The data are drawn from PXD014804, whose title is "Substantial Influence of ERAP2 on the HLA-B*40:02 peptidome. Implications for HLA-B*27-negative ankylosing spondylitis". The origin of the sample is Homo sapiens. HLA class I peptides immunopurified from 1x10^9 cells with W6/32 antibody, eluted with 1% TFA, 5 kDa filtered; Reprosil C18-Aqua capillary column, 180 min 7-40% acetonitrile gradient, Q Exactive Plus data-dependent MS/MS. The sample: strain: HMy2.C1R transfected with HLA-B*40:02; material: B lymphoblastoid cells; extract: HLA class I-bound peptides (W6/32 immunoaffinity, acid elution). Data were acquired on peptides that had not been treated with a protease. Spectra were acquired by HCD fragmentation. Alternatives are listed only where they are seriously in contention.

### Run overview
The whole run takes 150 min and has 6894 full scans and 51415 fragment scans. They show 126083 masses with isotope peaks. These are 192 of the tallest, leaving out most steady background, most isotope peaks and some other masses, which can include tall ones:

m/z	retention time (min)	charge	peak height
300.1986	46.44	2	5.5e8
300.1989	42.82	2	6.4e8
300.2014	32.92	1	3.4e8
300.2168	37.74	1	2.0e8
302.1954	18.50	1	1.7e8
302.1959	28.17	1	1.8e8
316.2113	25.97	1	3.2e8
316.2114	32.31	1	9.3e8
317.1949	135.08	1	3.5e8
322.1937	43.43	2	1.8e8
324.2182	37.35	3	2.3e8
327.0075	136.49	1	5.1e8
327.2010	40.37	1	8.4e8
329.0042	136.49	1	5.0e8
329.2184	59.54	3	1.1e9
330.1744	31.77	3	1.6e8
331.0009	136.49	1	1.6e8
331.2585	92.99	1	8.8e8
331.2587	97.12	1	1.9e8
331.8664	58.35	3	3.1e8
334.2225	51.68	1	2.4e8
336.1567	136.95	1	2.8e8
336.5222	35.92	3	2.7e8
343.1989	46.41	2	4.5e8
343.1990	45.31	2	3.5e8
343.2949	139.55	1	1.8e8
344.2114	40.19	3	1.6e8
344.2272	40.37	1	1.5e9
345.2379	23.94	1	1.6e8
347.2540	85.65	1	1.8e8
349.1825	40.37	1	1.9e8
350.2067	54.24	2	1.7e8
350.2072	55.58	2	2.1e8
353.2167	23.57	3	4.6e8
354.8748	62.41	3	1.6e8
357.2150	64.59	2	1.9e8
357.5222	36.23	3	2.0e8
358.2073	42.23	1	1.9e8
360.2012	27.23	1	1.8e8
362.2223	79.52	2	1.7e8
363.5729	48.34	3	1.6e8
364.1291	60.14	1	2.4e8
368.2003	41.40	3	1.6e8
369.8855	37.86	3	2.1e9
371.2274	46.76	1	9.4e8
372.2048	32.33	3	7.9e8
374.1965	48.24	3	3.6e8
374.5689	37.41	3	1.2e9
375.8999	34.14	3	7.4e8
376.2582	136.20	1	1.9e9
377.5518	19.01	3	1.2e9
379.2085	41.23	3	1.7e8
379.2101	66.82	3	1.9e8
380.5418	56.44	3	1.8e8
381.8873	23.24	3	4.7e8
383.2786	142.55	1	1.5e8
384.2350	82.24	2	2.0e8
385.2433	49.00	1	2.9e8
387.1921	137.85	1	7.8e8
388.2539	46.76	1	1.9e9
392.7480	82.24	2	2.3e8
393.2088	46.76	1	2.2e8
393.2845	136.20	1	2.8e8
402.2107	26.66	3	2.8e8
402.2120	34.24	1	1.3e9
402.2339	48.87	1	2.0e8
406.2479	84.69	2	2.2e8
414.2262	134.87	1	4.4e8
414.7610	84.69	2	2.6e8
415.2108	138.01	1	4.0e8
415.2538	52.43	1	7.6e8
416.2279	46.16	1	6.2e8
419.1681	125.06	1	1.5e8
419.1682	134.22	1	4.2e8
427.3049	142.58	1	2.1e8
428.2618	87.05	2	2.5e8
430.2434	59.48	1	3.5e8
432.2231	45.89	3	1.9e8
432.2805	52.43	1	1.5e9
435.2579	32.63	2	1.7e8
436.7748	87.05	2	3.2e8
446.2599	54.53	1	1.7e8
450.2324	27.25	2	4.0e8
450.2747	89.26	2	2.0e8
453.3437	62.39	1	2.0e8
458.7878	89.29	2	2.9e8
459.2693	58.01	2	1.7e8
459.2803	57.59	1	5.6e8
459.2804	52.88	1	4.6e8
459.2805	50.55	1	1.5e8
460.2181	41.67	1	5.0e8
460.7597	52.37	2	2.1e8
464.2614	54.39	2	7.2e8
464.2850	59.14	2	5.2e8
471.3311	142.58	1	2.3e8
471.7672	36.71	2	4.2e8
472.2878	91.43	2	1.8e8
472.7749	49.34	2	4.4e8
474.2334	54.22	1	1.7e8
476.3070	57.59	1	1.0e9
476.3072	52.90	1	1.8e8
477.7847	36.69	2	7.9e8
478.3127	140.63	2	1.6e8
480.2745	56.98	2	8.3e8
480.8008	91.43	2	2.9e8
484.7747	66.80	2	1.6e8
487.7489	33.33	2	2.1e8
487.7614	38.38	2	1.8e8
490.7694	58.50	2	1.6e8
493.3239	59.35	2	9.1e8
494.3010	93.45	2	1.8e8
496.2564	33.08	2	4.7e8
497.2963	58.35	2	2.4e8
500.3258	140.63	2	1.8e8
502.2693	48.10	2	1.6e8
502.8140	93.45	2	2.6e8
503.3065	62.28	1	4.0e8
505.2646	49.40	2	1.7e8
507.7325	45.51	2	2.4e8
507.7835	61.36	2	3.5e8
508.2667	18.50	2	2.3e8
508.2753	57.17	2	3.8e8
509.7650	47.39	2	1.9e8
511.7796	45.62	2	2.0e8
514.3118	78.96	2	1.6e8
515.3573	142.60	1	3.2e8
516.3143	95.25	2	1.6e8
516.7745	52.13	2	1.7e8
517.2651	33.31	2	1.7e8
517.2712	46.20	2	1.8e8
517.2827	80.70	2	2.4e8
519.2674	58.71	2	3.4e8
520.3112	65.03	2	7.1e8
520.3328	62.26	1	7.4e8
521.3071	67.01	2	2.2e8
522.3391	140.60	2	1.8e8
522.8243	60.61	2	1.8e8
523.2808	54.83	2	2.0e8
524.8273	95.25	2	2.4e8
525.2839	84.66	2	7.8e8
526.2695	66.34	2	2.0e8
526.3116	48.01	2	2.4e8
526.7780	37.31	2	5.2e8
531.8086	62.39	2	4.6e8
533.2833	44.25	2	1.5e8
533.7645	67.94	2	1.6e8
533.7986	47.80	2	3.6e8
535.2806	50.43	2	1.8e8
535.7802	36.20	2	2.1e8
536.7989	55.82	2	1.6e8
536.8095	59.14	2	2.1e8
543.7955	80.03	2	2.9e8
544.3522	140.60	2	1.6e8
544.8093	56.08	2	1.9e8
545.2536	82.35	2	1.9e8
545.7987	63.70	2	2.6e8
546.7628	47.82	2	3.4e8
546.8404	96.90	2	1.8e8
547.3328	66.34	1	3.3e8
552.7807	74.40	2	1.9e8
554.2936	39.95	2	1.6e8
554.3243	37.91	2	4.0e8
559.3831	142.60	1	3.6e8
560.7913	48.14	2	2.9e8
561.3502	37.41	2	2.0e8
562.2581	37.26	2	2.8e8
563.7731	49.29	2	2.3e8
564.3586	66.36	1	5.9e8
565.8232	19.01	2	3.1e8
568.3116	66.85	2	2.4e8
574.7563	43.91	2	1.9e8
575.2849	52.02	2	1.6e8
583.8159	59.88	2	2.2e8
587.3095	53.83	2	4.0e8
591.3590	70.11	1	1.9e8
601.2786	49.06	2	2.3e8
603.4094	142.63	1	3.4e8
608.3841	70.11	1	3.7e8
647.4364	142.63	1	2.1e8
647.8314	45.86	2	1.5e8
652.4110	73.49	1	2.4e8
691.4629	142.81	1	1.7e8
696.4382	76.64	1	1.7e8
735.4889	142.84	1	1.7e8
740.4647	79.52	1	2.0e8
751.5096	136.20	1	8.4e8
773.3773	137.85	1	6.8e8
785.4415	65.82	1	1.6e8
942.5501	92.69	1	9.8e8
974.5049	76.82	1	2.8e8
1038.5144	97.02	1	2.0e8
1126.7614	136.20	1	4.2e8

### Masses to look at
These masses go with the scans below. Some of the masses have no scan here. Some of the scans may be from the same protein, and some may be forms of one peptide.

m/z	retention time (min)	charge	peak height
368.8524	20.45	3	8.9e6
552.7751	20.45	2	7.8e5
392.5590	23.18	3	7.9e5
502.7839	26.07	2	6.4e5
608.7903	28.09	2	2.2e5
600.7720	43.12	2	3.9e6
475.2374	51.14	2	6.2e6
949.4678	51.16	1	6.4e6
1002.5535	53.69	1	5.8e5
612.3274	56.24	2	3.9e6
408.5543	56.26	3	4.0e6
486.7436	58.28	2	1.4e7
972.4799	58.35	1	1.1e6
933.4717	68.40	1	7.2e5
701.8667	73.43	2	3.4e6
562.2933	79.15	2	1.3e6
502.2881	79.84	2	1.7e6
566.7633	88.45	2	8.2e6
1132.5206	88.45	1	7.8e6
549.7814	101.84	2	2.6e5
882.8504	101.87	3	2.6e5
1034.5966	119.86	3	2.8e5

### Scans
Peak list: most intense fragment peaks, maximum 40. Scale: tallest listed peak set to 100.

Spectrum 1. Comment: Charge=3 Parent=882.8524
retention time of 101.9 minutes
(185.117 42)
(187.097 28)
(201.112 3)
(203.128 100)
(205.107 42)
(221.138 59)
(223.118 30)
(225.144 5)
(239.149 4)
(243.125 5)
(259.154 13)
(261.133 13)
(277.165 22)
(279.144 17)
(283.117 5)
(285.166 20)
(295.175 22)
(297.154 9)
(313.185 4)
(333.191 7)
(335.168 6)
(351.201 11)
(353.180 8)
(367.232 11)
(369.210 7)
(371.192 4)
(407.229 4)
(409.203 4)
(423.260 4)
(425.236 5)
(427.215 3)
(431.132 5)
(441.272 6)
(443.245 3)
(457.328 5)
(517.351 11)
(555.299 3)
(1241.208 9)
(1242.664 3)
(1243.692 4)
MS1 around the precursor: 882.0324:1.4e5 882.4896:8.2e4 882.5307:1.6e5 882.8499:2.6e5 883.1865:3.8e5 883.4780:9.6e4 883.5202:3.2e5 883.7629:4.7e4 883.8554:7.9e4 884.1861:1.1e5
Top candidate: unknown

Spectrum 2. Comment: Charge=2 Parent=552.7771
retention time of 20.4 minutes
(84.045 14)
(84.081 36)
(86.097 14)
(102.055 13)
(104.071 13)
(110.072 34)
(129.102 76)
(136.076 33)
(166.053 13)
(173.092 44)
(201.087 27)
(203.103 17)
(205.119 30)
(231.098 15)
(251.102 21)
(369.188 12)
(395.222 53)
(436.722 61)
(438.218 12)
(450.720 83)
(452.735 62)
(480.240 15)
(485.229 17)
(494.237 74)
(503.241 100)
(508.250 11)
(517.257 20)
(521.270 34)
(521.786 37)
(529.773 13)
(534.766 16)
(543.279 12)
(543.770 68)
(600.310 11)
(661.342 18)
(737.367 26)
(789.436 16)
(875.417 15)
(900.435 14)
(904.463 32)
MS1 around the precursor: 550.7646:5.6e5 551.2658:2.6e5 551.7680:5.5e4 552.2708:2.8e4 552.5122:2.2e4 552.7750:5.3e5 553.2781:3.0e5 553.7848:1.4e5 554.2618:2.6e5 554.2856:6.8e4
Top candidate: AEDKRHYSV, very high, 99%
Fragment assignments:
  205.119 y2
  661.342 y5
  789.436 y6
  395.222 y6^2
  904.463 y7
  452.735 y7^2
  517.257 y8^2
  201.087 b2
  600.310 b5
  737.367 b6
  369.188 b6^2
  900.435 b7
  450.720 b7^2
  494.237 b8^2
  508.250 y8-H2O^2
  485.229 b8-H2O^2
  173.092 a2
  543.770 parent-H2O^2
  251.102 int. YS
  84.045 Imm-E-H2O
  84.081 Imm-K-NH3
  102.055 Imm-E
  110.072 Imm-H
  136.076 Imm-Y

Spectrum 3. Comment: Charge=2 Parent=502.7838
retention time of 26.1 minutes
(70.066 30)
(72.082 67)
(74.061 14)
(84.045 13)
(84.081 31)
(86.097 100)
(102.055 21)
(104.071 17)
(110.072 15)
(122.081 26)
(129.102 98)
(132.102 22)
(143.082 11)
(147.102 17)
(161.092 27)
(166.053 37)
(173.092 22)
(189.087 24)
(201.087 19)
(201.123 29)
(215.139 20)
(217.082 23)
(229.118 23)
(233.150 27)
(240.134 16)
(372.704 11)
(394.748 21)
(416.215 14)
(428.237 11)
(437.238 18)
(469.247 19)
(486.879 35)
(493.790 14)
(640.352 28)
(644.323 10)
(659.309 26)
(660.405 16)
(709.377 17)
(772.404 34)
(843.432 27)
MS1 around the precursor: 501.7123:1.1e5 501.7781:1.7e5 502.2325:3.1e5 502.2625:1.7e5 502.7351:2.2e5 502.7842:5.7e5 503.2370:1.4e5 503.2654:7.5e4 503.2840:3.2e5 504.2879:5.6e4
Top candidate: SEKAVEKTL, very high, 99%
Fragment assignments:
  132.102 y1
  233.150 y2
  394.748 y7^2
  217.082 b2
  416.215 b4
  644.323 b6
  437.238 b8^2
  215.139 y2-H2O
  428.237 b8-H2O^2
  189.087 a2
  72.082 Imm-V
  74.061 Imm-T
  84.045 Imm-E-H2O
  84.081 Imm-K-NH3
  86.097 Imm-L/I
  102.055 Imm-E

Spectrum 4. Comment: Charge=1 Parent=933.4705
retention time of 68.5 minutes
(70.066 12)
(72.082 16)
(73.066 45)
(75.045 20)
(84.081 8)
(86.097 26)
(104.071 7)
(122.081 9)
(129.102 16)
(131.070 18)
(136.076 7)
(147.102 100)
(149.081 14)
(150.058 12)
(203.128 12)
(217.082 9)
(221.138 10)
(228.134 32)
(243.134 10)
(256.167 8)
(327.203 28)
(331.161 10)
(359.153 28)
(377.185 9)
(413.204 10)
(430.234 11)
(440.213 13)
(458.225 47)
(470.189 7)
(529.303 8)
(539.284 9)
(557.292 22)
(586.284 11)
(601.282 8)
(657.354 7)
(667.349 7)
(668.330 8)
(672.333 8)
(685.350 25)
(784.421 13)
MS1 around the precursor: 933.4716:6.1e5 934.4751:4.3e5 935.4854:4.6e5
Top candidate: SDGVVVQVM, very high, 99%
Fragment assignments:
  150.058 y1
  377.185 y3
  359.153 b4
  458.225 b5
  557.292 b6
  685.350 b7
  784.421 b8
  440.213 b5-H2O
  539.284 b6-H2O
  668.330 b7-NH3
  331.161 a4
  657.354 a7
  256.167 int. GVV
  327.203 int. VVQ
  72.082 Imm-V

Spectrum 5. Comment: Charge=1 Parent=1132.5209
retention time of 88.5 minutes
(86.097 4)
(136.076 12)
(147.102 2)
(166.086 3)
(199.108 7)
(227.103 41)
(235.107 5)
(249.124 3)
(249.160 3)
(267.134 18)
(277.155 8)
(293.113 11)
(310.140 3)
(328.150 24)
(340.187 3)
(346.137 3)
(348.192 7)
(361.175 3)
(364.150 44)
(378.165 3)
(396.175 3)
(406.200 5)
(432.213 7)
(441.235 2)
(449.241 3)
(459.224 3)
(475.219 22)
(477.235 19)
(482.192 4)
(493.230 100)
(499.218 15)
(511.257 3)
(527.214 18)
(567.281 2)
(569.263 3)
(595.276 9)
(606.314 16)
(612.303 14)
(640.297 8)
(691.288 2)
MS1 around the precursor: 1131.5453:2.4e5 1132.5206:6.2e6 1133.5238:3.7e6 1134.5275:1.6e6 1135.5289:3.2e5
Top candidate: YEAYLPETF, very high, 99%
Fragment assignments:
  166.086 y1
  267.134 y2
  396.175 y3
  493.230 y4
  606.314 y5
  293.113 b2
  364.150 b3
  527.214 b4
  640.297 b5
  249.124 y2-H2O
  378.165 y3-H2O
  475.219 y4-H2O
  499.218 a4
  612.303 a5
  199.108 int. PE-CO
  227.103 int. PE
  235.107 int. AY
  249.160 int. YL-CO
  277.155 int. YL
  310.140 int. PET-H2O
  328.150 int. PET
  340.187 int. LPE
  348.192 int. AYL
  441.235 int. LPET
  477.235 int. EAYL
  86.097 Imm-L/I
  136.076 Imm-Y

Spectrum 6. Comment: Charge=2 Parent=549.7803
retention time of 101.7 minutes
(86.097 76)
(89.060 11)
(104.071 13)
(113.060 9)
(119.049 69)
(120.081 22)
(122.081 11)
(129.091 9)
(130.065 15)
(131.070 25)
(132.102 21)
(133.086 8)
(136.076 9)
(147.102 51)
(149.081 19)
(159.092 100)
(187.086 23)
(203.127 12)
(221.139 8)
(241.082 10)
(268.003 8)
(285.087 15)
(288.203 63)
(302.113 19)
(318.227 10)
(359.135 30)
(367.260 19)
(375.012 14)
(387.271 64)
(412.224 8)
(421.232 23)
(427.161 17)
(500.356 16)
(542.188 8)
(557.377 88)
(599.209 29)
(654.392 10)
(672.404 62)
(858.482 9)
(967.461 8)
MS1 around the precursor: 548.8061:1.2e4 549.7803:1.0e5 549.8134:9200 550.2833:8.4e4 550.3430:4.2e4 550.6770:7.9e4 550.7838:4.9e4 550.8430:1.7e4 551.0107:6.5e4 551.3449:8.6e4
Top candidate: (pyro)-QEWDGLVRI, very high, 99%
Fragment assignments:
  132.102 y1
  288.203 y2
  387.271 y3
  500.356 y4
  557.377 y5
  672.404 y6
  858.482 y7
  241.082 b2
  427.161 b3
  542.188 b4
  599.209 b5
  967.461 b8
  654.392 y6-H2O
  421.232 y7-NH3^2
  302.113 int. WD
  359.135 int. WDG
  86.097 Imm-L/I
  159.092 Imm-W

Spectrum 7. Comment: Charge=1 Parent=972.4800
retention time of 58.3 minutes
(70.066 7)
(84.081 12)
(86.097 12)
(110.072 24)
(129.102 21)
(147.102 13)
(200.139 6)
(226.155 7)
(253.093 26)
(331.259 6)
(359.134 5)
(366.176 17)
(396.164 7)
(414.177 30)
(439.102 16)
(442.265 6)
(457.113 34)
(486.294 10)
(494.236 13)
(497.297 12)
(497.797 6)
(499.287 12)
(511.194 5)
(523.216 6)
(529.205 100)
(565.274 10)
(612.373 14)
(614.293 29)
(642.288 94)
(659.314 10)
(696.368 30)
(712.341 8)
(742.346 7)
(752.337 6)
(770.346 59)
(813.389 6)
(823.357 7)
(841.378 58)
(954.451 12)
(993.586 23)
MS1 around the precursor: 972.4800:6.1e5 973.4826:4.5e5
Top candidate: FEHDIQAL, very high, 99%
Fragment assignments:
  696.368 y6
  414.177 b3
  529.205 b4
  642.288 b5
  770.346 b6
  841.378 b7
  511.194 b4-H2O
  752.337 b6-H2O
  614.293 a5
  813.389 a7
  253.093 int. HD
  366.176 int. HDI
  494.236 int. HDIQ
  86.097 Imm-L/I
  110.072 Imm-H

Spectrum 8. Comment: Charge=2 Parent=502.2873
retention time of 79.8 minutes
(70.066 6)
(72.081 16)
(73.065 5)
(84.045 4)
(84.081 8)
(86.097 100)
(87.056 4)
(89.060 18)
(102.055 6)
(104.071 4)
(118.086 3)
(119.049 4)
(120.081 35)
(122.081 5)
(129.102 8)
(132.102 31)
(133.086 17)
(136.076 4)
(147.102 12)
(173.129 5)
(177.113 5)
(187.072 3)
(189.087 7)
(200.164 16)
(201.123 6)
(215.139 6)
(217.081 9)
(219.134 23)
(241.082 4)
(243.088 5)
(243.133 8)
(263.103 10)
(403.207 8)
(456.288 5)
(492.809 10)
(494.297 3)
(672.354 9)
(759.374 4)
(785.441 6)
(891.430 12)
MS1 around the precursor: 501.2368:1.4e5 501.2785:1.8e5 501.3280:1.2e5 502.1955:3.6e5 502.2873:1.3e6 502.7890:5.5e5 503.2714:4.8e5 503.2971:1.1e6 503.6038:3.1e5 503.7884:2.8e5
Top candidate: SEIKDVLSL, high, 90%; else ESTLQLLSL, very low, 5%
The evidence is split between these peptides.
Fragment assignments, assuming the first:
  132.102 y1
  219.134 y2
  217.081 b2
  672.354 b6
  785.441 b7
  201.123 y2-H2O
  189.087 a2
  215.139 int. EI-CO
  243.133 int. EI
  72.081 Imm-V
  84.045 Imm-E-H2O
  84.081 Imm-K-NH3
  86.097 Imm-L/I
  102.055 Imm-E

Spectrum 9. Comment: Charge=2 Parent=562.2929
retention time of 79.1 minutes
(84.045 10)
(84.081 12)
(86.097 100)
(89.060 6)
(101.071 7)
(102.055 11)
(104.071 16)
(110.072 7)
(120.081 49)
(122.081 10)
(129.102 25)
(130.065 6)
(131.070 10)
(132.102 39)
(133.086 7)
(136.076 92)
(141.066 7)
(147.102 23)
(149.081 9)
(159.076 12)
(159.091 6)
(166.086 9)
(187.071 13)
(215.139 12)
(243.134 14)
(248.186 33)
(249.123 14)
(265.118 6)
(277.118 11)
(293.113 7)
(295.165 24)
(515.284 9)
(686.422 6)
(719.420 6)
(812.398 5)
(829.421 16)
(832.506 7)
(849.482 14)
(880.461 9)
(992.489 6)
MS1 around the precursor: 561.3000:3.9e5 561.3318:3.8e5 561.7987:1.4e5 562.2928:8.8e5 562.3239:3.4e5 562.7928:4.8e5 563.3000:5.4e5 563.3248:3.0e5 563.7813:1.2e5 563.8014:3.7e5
Top candidate: GETKVWQYI, very high, 98%
Fragment assignments:
  132.102 y1
  295.165 y2
  187.071 b2
  515.284 b5
  829.421 b7
  992.489 b8
  812.398 b7-NH3
  159.076 a2
  84.045 Imm-E-H2O
  84.081 Imm-K-NH3
  86.097 Imm-L/I
  101.071 Imm-Q
  102.055 Imm-E
  136.076 Imm-Y
  159.091 Imm-W

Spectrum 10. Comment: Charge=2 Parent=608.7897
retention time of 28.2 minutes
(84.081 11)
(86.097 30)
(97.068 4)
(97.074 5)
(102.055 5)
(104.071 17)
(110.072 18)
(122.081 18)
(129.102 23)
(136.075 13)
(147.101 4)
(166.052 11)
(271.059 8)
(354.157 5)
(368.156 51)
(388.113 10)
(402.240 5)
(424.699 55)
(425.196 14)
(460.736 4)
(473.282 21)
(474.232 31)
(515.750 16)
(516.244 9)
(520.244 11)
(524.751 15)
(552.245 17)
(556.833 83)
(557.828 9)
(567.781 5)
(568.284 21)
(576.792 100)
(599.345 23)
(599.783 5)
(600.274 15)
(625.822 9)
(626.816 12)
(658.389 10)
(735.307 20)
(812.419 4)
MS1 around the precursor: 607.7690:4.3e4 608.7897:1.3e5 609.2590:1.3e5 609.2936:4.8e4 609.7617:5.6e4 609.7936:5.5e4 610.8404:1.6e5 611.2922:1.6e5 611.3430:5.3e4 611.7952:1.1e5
Top candidate: (pyro)-QEM(ox)GNGKANRL, high, 90%
Fragment assignments:
  402.240 y3
  473.282 y4
  658.389 y6
  388.113 b3
  576.792 parent-CH4SO^2
  599.783 parent-H2O^2
  600.274 parent-NH3^2
  84.081 Imm-K-NH3
  86.097 Imm-L/I
  102.055 Imm-E

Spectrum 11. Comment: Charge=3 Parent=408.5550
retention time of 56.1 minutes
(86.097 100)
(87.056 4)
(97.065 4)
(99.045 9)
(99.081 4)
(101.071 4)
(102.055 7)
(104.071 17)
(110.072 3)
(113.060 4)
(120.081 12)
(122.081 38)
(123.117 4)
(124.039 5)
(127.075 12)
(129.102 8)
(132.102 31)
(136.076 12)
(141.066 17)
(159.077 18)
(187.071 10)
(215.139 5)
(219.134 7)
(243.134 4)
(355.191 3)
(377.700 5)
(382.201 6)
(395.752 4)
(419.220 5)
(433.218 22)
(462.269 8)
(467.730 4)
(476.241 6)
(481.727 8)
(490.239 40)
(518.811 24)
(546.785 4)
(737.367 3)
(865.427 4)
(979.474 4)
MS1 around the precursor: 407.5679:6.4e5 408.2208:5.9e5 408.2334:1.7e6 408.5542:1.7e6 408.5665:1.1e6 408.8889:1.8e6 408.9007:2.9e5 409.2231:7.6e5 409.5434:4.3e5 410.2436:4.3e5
Top candidate: SEHRNLQNLL, high, 90%
Fragment assignments:
  132.102 y1
  737.367 b6
  865.427 b7
  433.218 b7^2
  979.474 b8
  490.239 b8^2
  546.785 b9^2
  481.727 b8-NH3^2
  86.097 Imm-L/I
  87.056 Imm-N
  101.071 Imm-Q
  102.055 Imm-E
  110.072 Imm-H

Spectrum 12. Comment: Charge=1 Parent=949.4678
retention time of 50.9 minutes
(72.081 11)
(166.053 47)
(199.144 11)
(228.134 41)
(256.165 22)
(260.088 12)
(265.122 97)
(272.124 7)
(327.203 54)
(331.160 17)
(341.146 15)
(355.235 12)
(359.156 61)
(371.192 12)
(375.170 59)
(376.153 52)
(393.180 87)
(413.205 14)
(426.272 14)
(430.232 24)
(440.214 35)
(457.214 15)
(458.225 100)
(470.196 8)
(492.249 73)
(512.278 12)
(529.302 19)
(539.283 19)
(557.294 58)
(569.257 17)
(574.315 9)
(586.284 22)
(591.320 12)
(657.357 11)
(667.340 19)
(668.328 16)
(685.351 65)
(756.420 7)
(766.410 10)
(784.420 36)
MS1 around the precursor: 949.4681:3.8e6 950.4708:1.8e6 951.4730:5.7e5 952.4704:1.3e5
Relative to scan 4, the neutral mass is about 16.00 Da heavier. The peaks in common include that scan's b4, b5, b6, b7 and b8. Moved by the same mass: scan 4's y1 to 166.053, y3 to 393.180.
Top candidate: SDGVVVQVM(ox), very high, 99%
Fragment assignments:
  166.053 y1
  265.122 y2
  393.180 y3
  492.249 y4
  591.320 y5
  260.088 b3
  359.156 b4
  458.225 b5
  557.294 b6
  685.351 b7
  784.420 b8
  375.170 y3-H2O
  341.146 b4-H2O
  440.214 b5-H2O
  539.283 b6-H2O
  667.340 b7-H2O
  668.328 b7-NH3
  766.410 b8-H2O
  331.160 a4
  430.232 a5
  529.302 a6
  657.357 a7
  756.420 a8
  199.144 int. VV
  228.134 int. VQ
  256.165 int. GVV
  272.124 int. DGV
  327.203 int. VVQ
  355.235 int. GVVV
  371.192 int. DGVV
  426.272 int. VVVQ
  72.081 Imm-V

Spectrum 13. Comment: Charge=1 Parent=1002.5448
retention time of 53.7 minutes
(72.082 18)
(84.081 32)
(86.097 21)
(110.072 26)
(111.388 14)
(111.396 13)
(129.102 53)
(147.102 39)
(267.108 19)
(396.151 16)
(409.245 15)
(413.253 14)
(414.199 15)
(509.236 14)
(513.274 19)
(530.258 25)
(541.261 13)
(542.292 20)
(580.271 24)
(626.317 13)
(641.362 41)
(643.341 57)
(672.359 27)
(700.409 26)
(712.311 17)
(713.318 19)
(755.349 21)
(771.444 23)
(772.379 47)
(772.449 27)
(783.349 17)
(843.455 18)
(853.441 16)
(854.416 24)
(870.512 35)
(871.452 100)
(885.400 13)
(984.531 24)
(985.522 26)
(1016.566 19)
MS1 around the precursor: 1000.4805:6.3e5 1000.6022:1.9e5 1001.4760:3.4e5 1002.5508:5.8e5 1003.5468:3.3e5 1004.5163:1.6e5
Top candidate: TEKGNLEVL, very high, 99%
Fragment assignments:
  772.449 y7
  530.258 b5
  643.341 b6
  772.379 b7
  871.452 b8
  626.317 b6-NH3
  755.349 b7-NH3
  853.441 b8-H2O
  854.416 b8-NH3
  843.455 a8
  984.531 parent-H2O
  985.522 parent-NH3
  413.253 int. KGNL
  414.199 int. GNLE
  72.082 Imm-V
  84.081 Imm-K-NH3
  86.097 Imm-L/I

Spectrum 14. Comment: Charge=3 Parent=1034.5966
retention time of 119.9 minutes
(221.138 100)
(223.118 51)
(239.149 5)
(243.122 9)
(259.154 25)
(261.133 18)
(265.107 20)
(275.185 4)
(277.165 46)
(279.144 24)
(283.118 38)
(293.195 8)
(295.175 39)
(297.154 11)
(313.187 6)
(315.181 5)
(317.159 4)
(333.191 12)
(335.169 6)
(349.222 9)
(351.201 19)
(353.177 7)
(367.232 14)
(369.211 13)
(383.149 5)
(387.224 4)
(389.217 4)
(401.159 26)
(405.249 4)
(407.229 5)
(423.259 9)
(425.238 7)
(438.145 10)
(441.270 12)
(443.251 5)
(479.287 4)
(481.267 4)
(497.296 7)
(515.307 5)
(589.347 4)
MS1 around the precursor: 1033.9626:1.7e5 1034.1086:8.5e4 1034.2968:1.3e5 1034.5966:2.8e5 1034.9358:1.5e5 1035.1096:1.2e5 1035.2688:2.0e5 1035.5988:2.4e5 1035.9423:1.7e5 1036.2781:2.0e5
Top candidate: no reliable match

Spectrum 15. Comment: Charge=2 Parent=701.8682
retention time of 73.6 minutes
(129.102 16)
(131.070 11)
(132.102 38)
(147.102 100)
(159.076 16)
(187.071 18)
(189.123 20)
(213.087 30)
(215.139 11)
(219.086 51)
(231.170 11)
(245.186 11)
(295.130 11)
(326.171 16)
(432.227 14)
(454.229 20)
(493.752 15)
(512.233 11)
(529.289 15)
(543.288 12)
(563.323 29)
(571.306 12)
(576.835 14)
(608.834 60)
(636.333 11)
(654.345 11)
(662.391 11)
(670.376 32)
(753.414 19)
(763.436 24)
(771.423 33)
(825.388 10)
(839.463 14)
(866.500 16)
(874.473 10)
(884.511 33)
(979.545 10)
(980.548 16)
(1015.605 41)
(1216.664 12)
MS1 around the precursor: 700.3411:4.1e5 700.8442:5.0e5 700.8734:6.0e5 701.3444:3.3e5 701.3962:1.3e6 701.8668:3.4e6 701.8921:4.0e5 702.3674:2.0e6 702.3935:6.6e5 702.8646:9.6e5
Top candidate: GEPDLQTVGKM(ox)VL, very high, 99%
Fragment assignments:
  132.102 y1
  231.170 y2
  563.323 y5
  662.391 y6
  763.436 y7
  1216.664 y11
  608.834 y11^2
  187.071 b2
  512.233 b5
  874.473 y8-NH3
  576.835 y11-CH4SO^2
  159.076 a2
  326.171 int. PDL
  432.227 int. VGKM(ox)
  454.229 int. PDLQ
  654.345 int. PDLQTV

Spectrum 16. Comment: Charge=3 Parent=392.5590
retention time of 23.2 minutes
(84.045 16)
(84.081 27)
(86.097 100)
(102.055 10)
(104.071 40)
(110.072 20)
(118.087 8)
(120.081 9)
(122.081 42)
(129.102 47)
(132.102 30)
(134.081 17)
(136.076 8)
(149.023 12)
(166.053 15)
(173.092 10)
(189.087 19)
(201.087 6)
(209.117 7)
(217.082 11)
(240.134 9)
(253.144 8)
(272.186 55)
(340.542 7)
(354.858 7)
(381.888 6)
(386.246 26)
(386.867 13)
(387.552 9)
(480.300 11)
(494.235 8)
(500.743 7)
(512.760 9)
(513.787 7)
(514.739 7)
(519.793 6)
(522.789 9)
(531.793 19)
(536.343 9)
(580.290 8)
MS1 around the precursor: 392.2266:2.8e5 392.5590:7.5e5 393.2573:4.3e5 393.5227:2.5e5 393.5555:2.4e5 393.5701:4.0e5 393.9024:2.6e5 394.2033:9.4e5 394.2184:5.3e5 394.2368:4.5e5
Top candidate: SENKKSIEKL, low, 60%
Fragment assignments:
  132.102 y1
  480.300 y8^2
  217.082 b2
  522.789 b9^2
  513.787 b9-H2O^2
  189.087 a2
  84.045 Imm-E-H2O
  84.081 Imm-K-NH3
  86.097 Imm-L/I
  102.055 Imm-E

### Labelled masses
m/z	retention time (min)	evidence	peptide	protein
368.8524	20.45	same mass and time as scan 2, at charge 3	AEDKRHYSV	MFN1
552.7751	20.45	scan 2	AEDKRHYSV	MFN1
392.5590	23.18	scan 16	SENKKSIEKL (uncertain)	MIA3, if the peptide is right
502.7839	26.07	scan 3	SEKAVEKTL	MIA3
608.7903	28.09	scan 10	(pyro)-QEM(ox)GNGKANRL	SMAP2
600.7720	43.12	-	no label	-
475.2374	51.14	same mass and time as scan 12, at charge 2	SDGVVVQVM(ox)	G3BP2
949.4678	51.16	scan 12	SDGVVVQVM(ox)	G3BP2
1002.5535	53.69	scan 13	TEKGNLEVL	SPTBN1 (or a close relative)
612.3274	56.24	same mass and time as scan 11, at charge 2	SEHRNLQNLL	CLTC (or a close relative)
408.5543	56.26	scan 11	SEHRNLQNLL	CLTC (or a close relative)
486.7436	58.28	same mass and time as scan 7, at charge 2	FEHDIQAL	SPTBN1
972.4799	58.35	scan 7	FEHDIQAL	SPTBN1
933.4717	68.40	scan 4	SDGVVVQVM	G3BP2
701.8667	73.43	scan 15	GEPDLQTVGKM(ox)VL	GNL2
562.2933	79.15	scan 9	GETKVWQYI	GNL2
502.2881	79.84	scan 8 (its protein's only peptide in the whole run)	SEIKDVLSL	CDAN1 (rests on one peptide)
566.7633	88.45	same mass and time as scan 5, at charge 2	YEAYLPETF	SMAP2
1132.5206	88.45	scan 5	YEAYLPETF	SMAP2
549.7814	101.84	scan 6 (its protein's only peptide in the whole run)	(pyro)-QEWDGLVRI	DIMT1 (rests on one peptide)
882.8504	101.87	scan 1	no label	-
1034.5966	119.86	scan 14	no label	-

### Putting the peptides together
- Scans 5 and 10: 2 peptides of Stromal membrane-associated protein 2 (SMAP2, Q8WU79). These scans cover residues 82-101 of its 429 residues.
- Scans 7 and 13: 2 peptides of Spectrin beta chain, non-erythrocytic 1 (SPTBN1, Q01082). These scans cover residues 357-365 and 1849-1856 of its 2364 residues. 1 of the peptides could also come from a close relative.
- Scans 9 and 15: 2 peptides of Nucleolar GTP-binding protein 2 (GNL2, Q13823). These scans cover residues 343-351 and 436-448 of its 731 residues.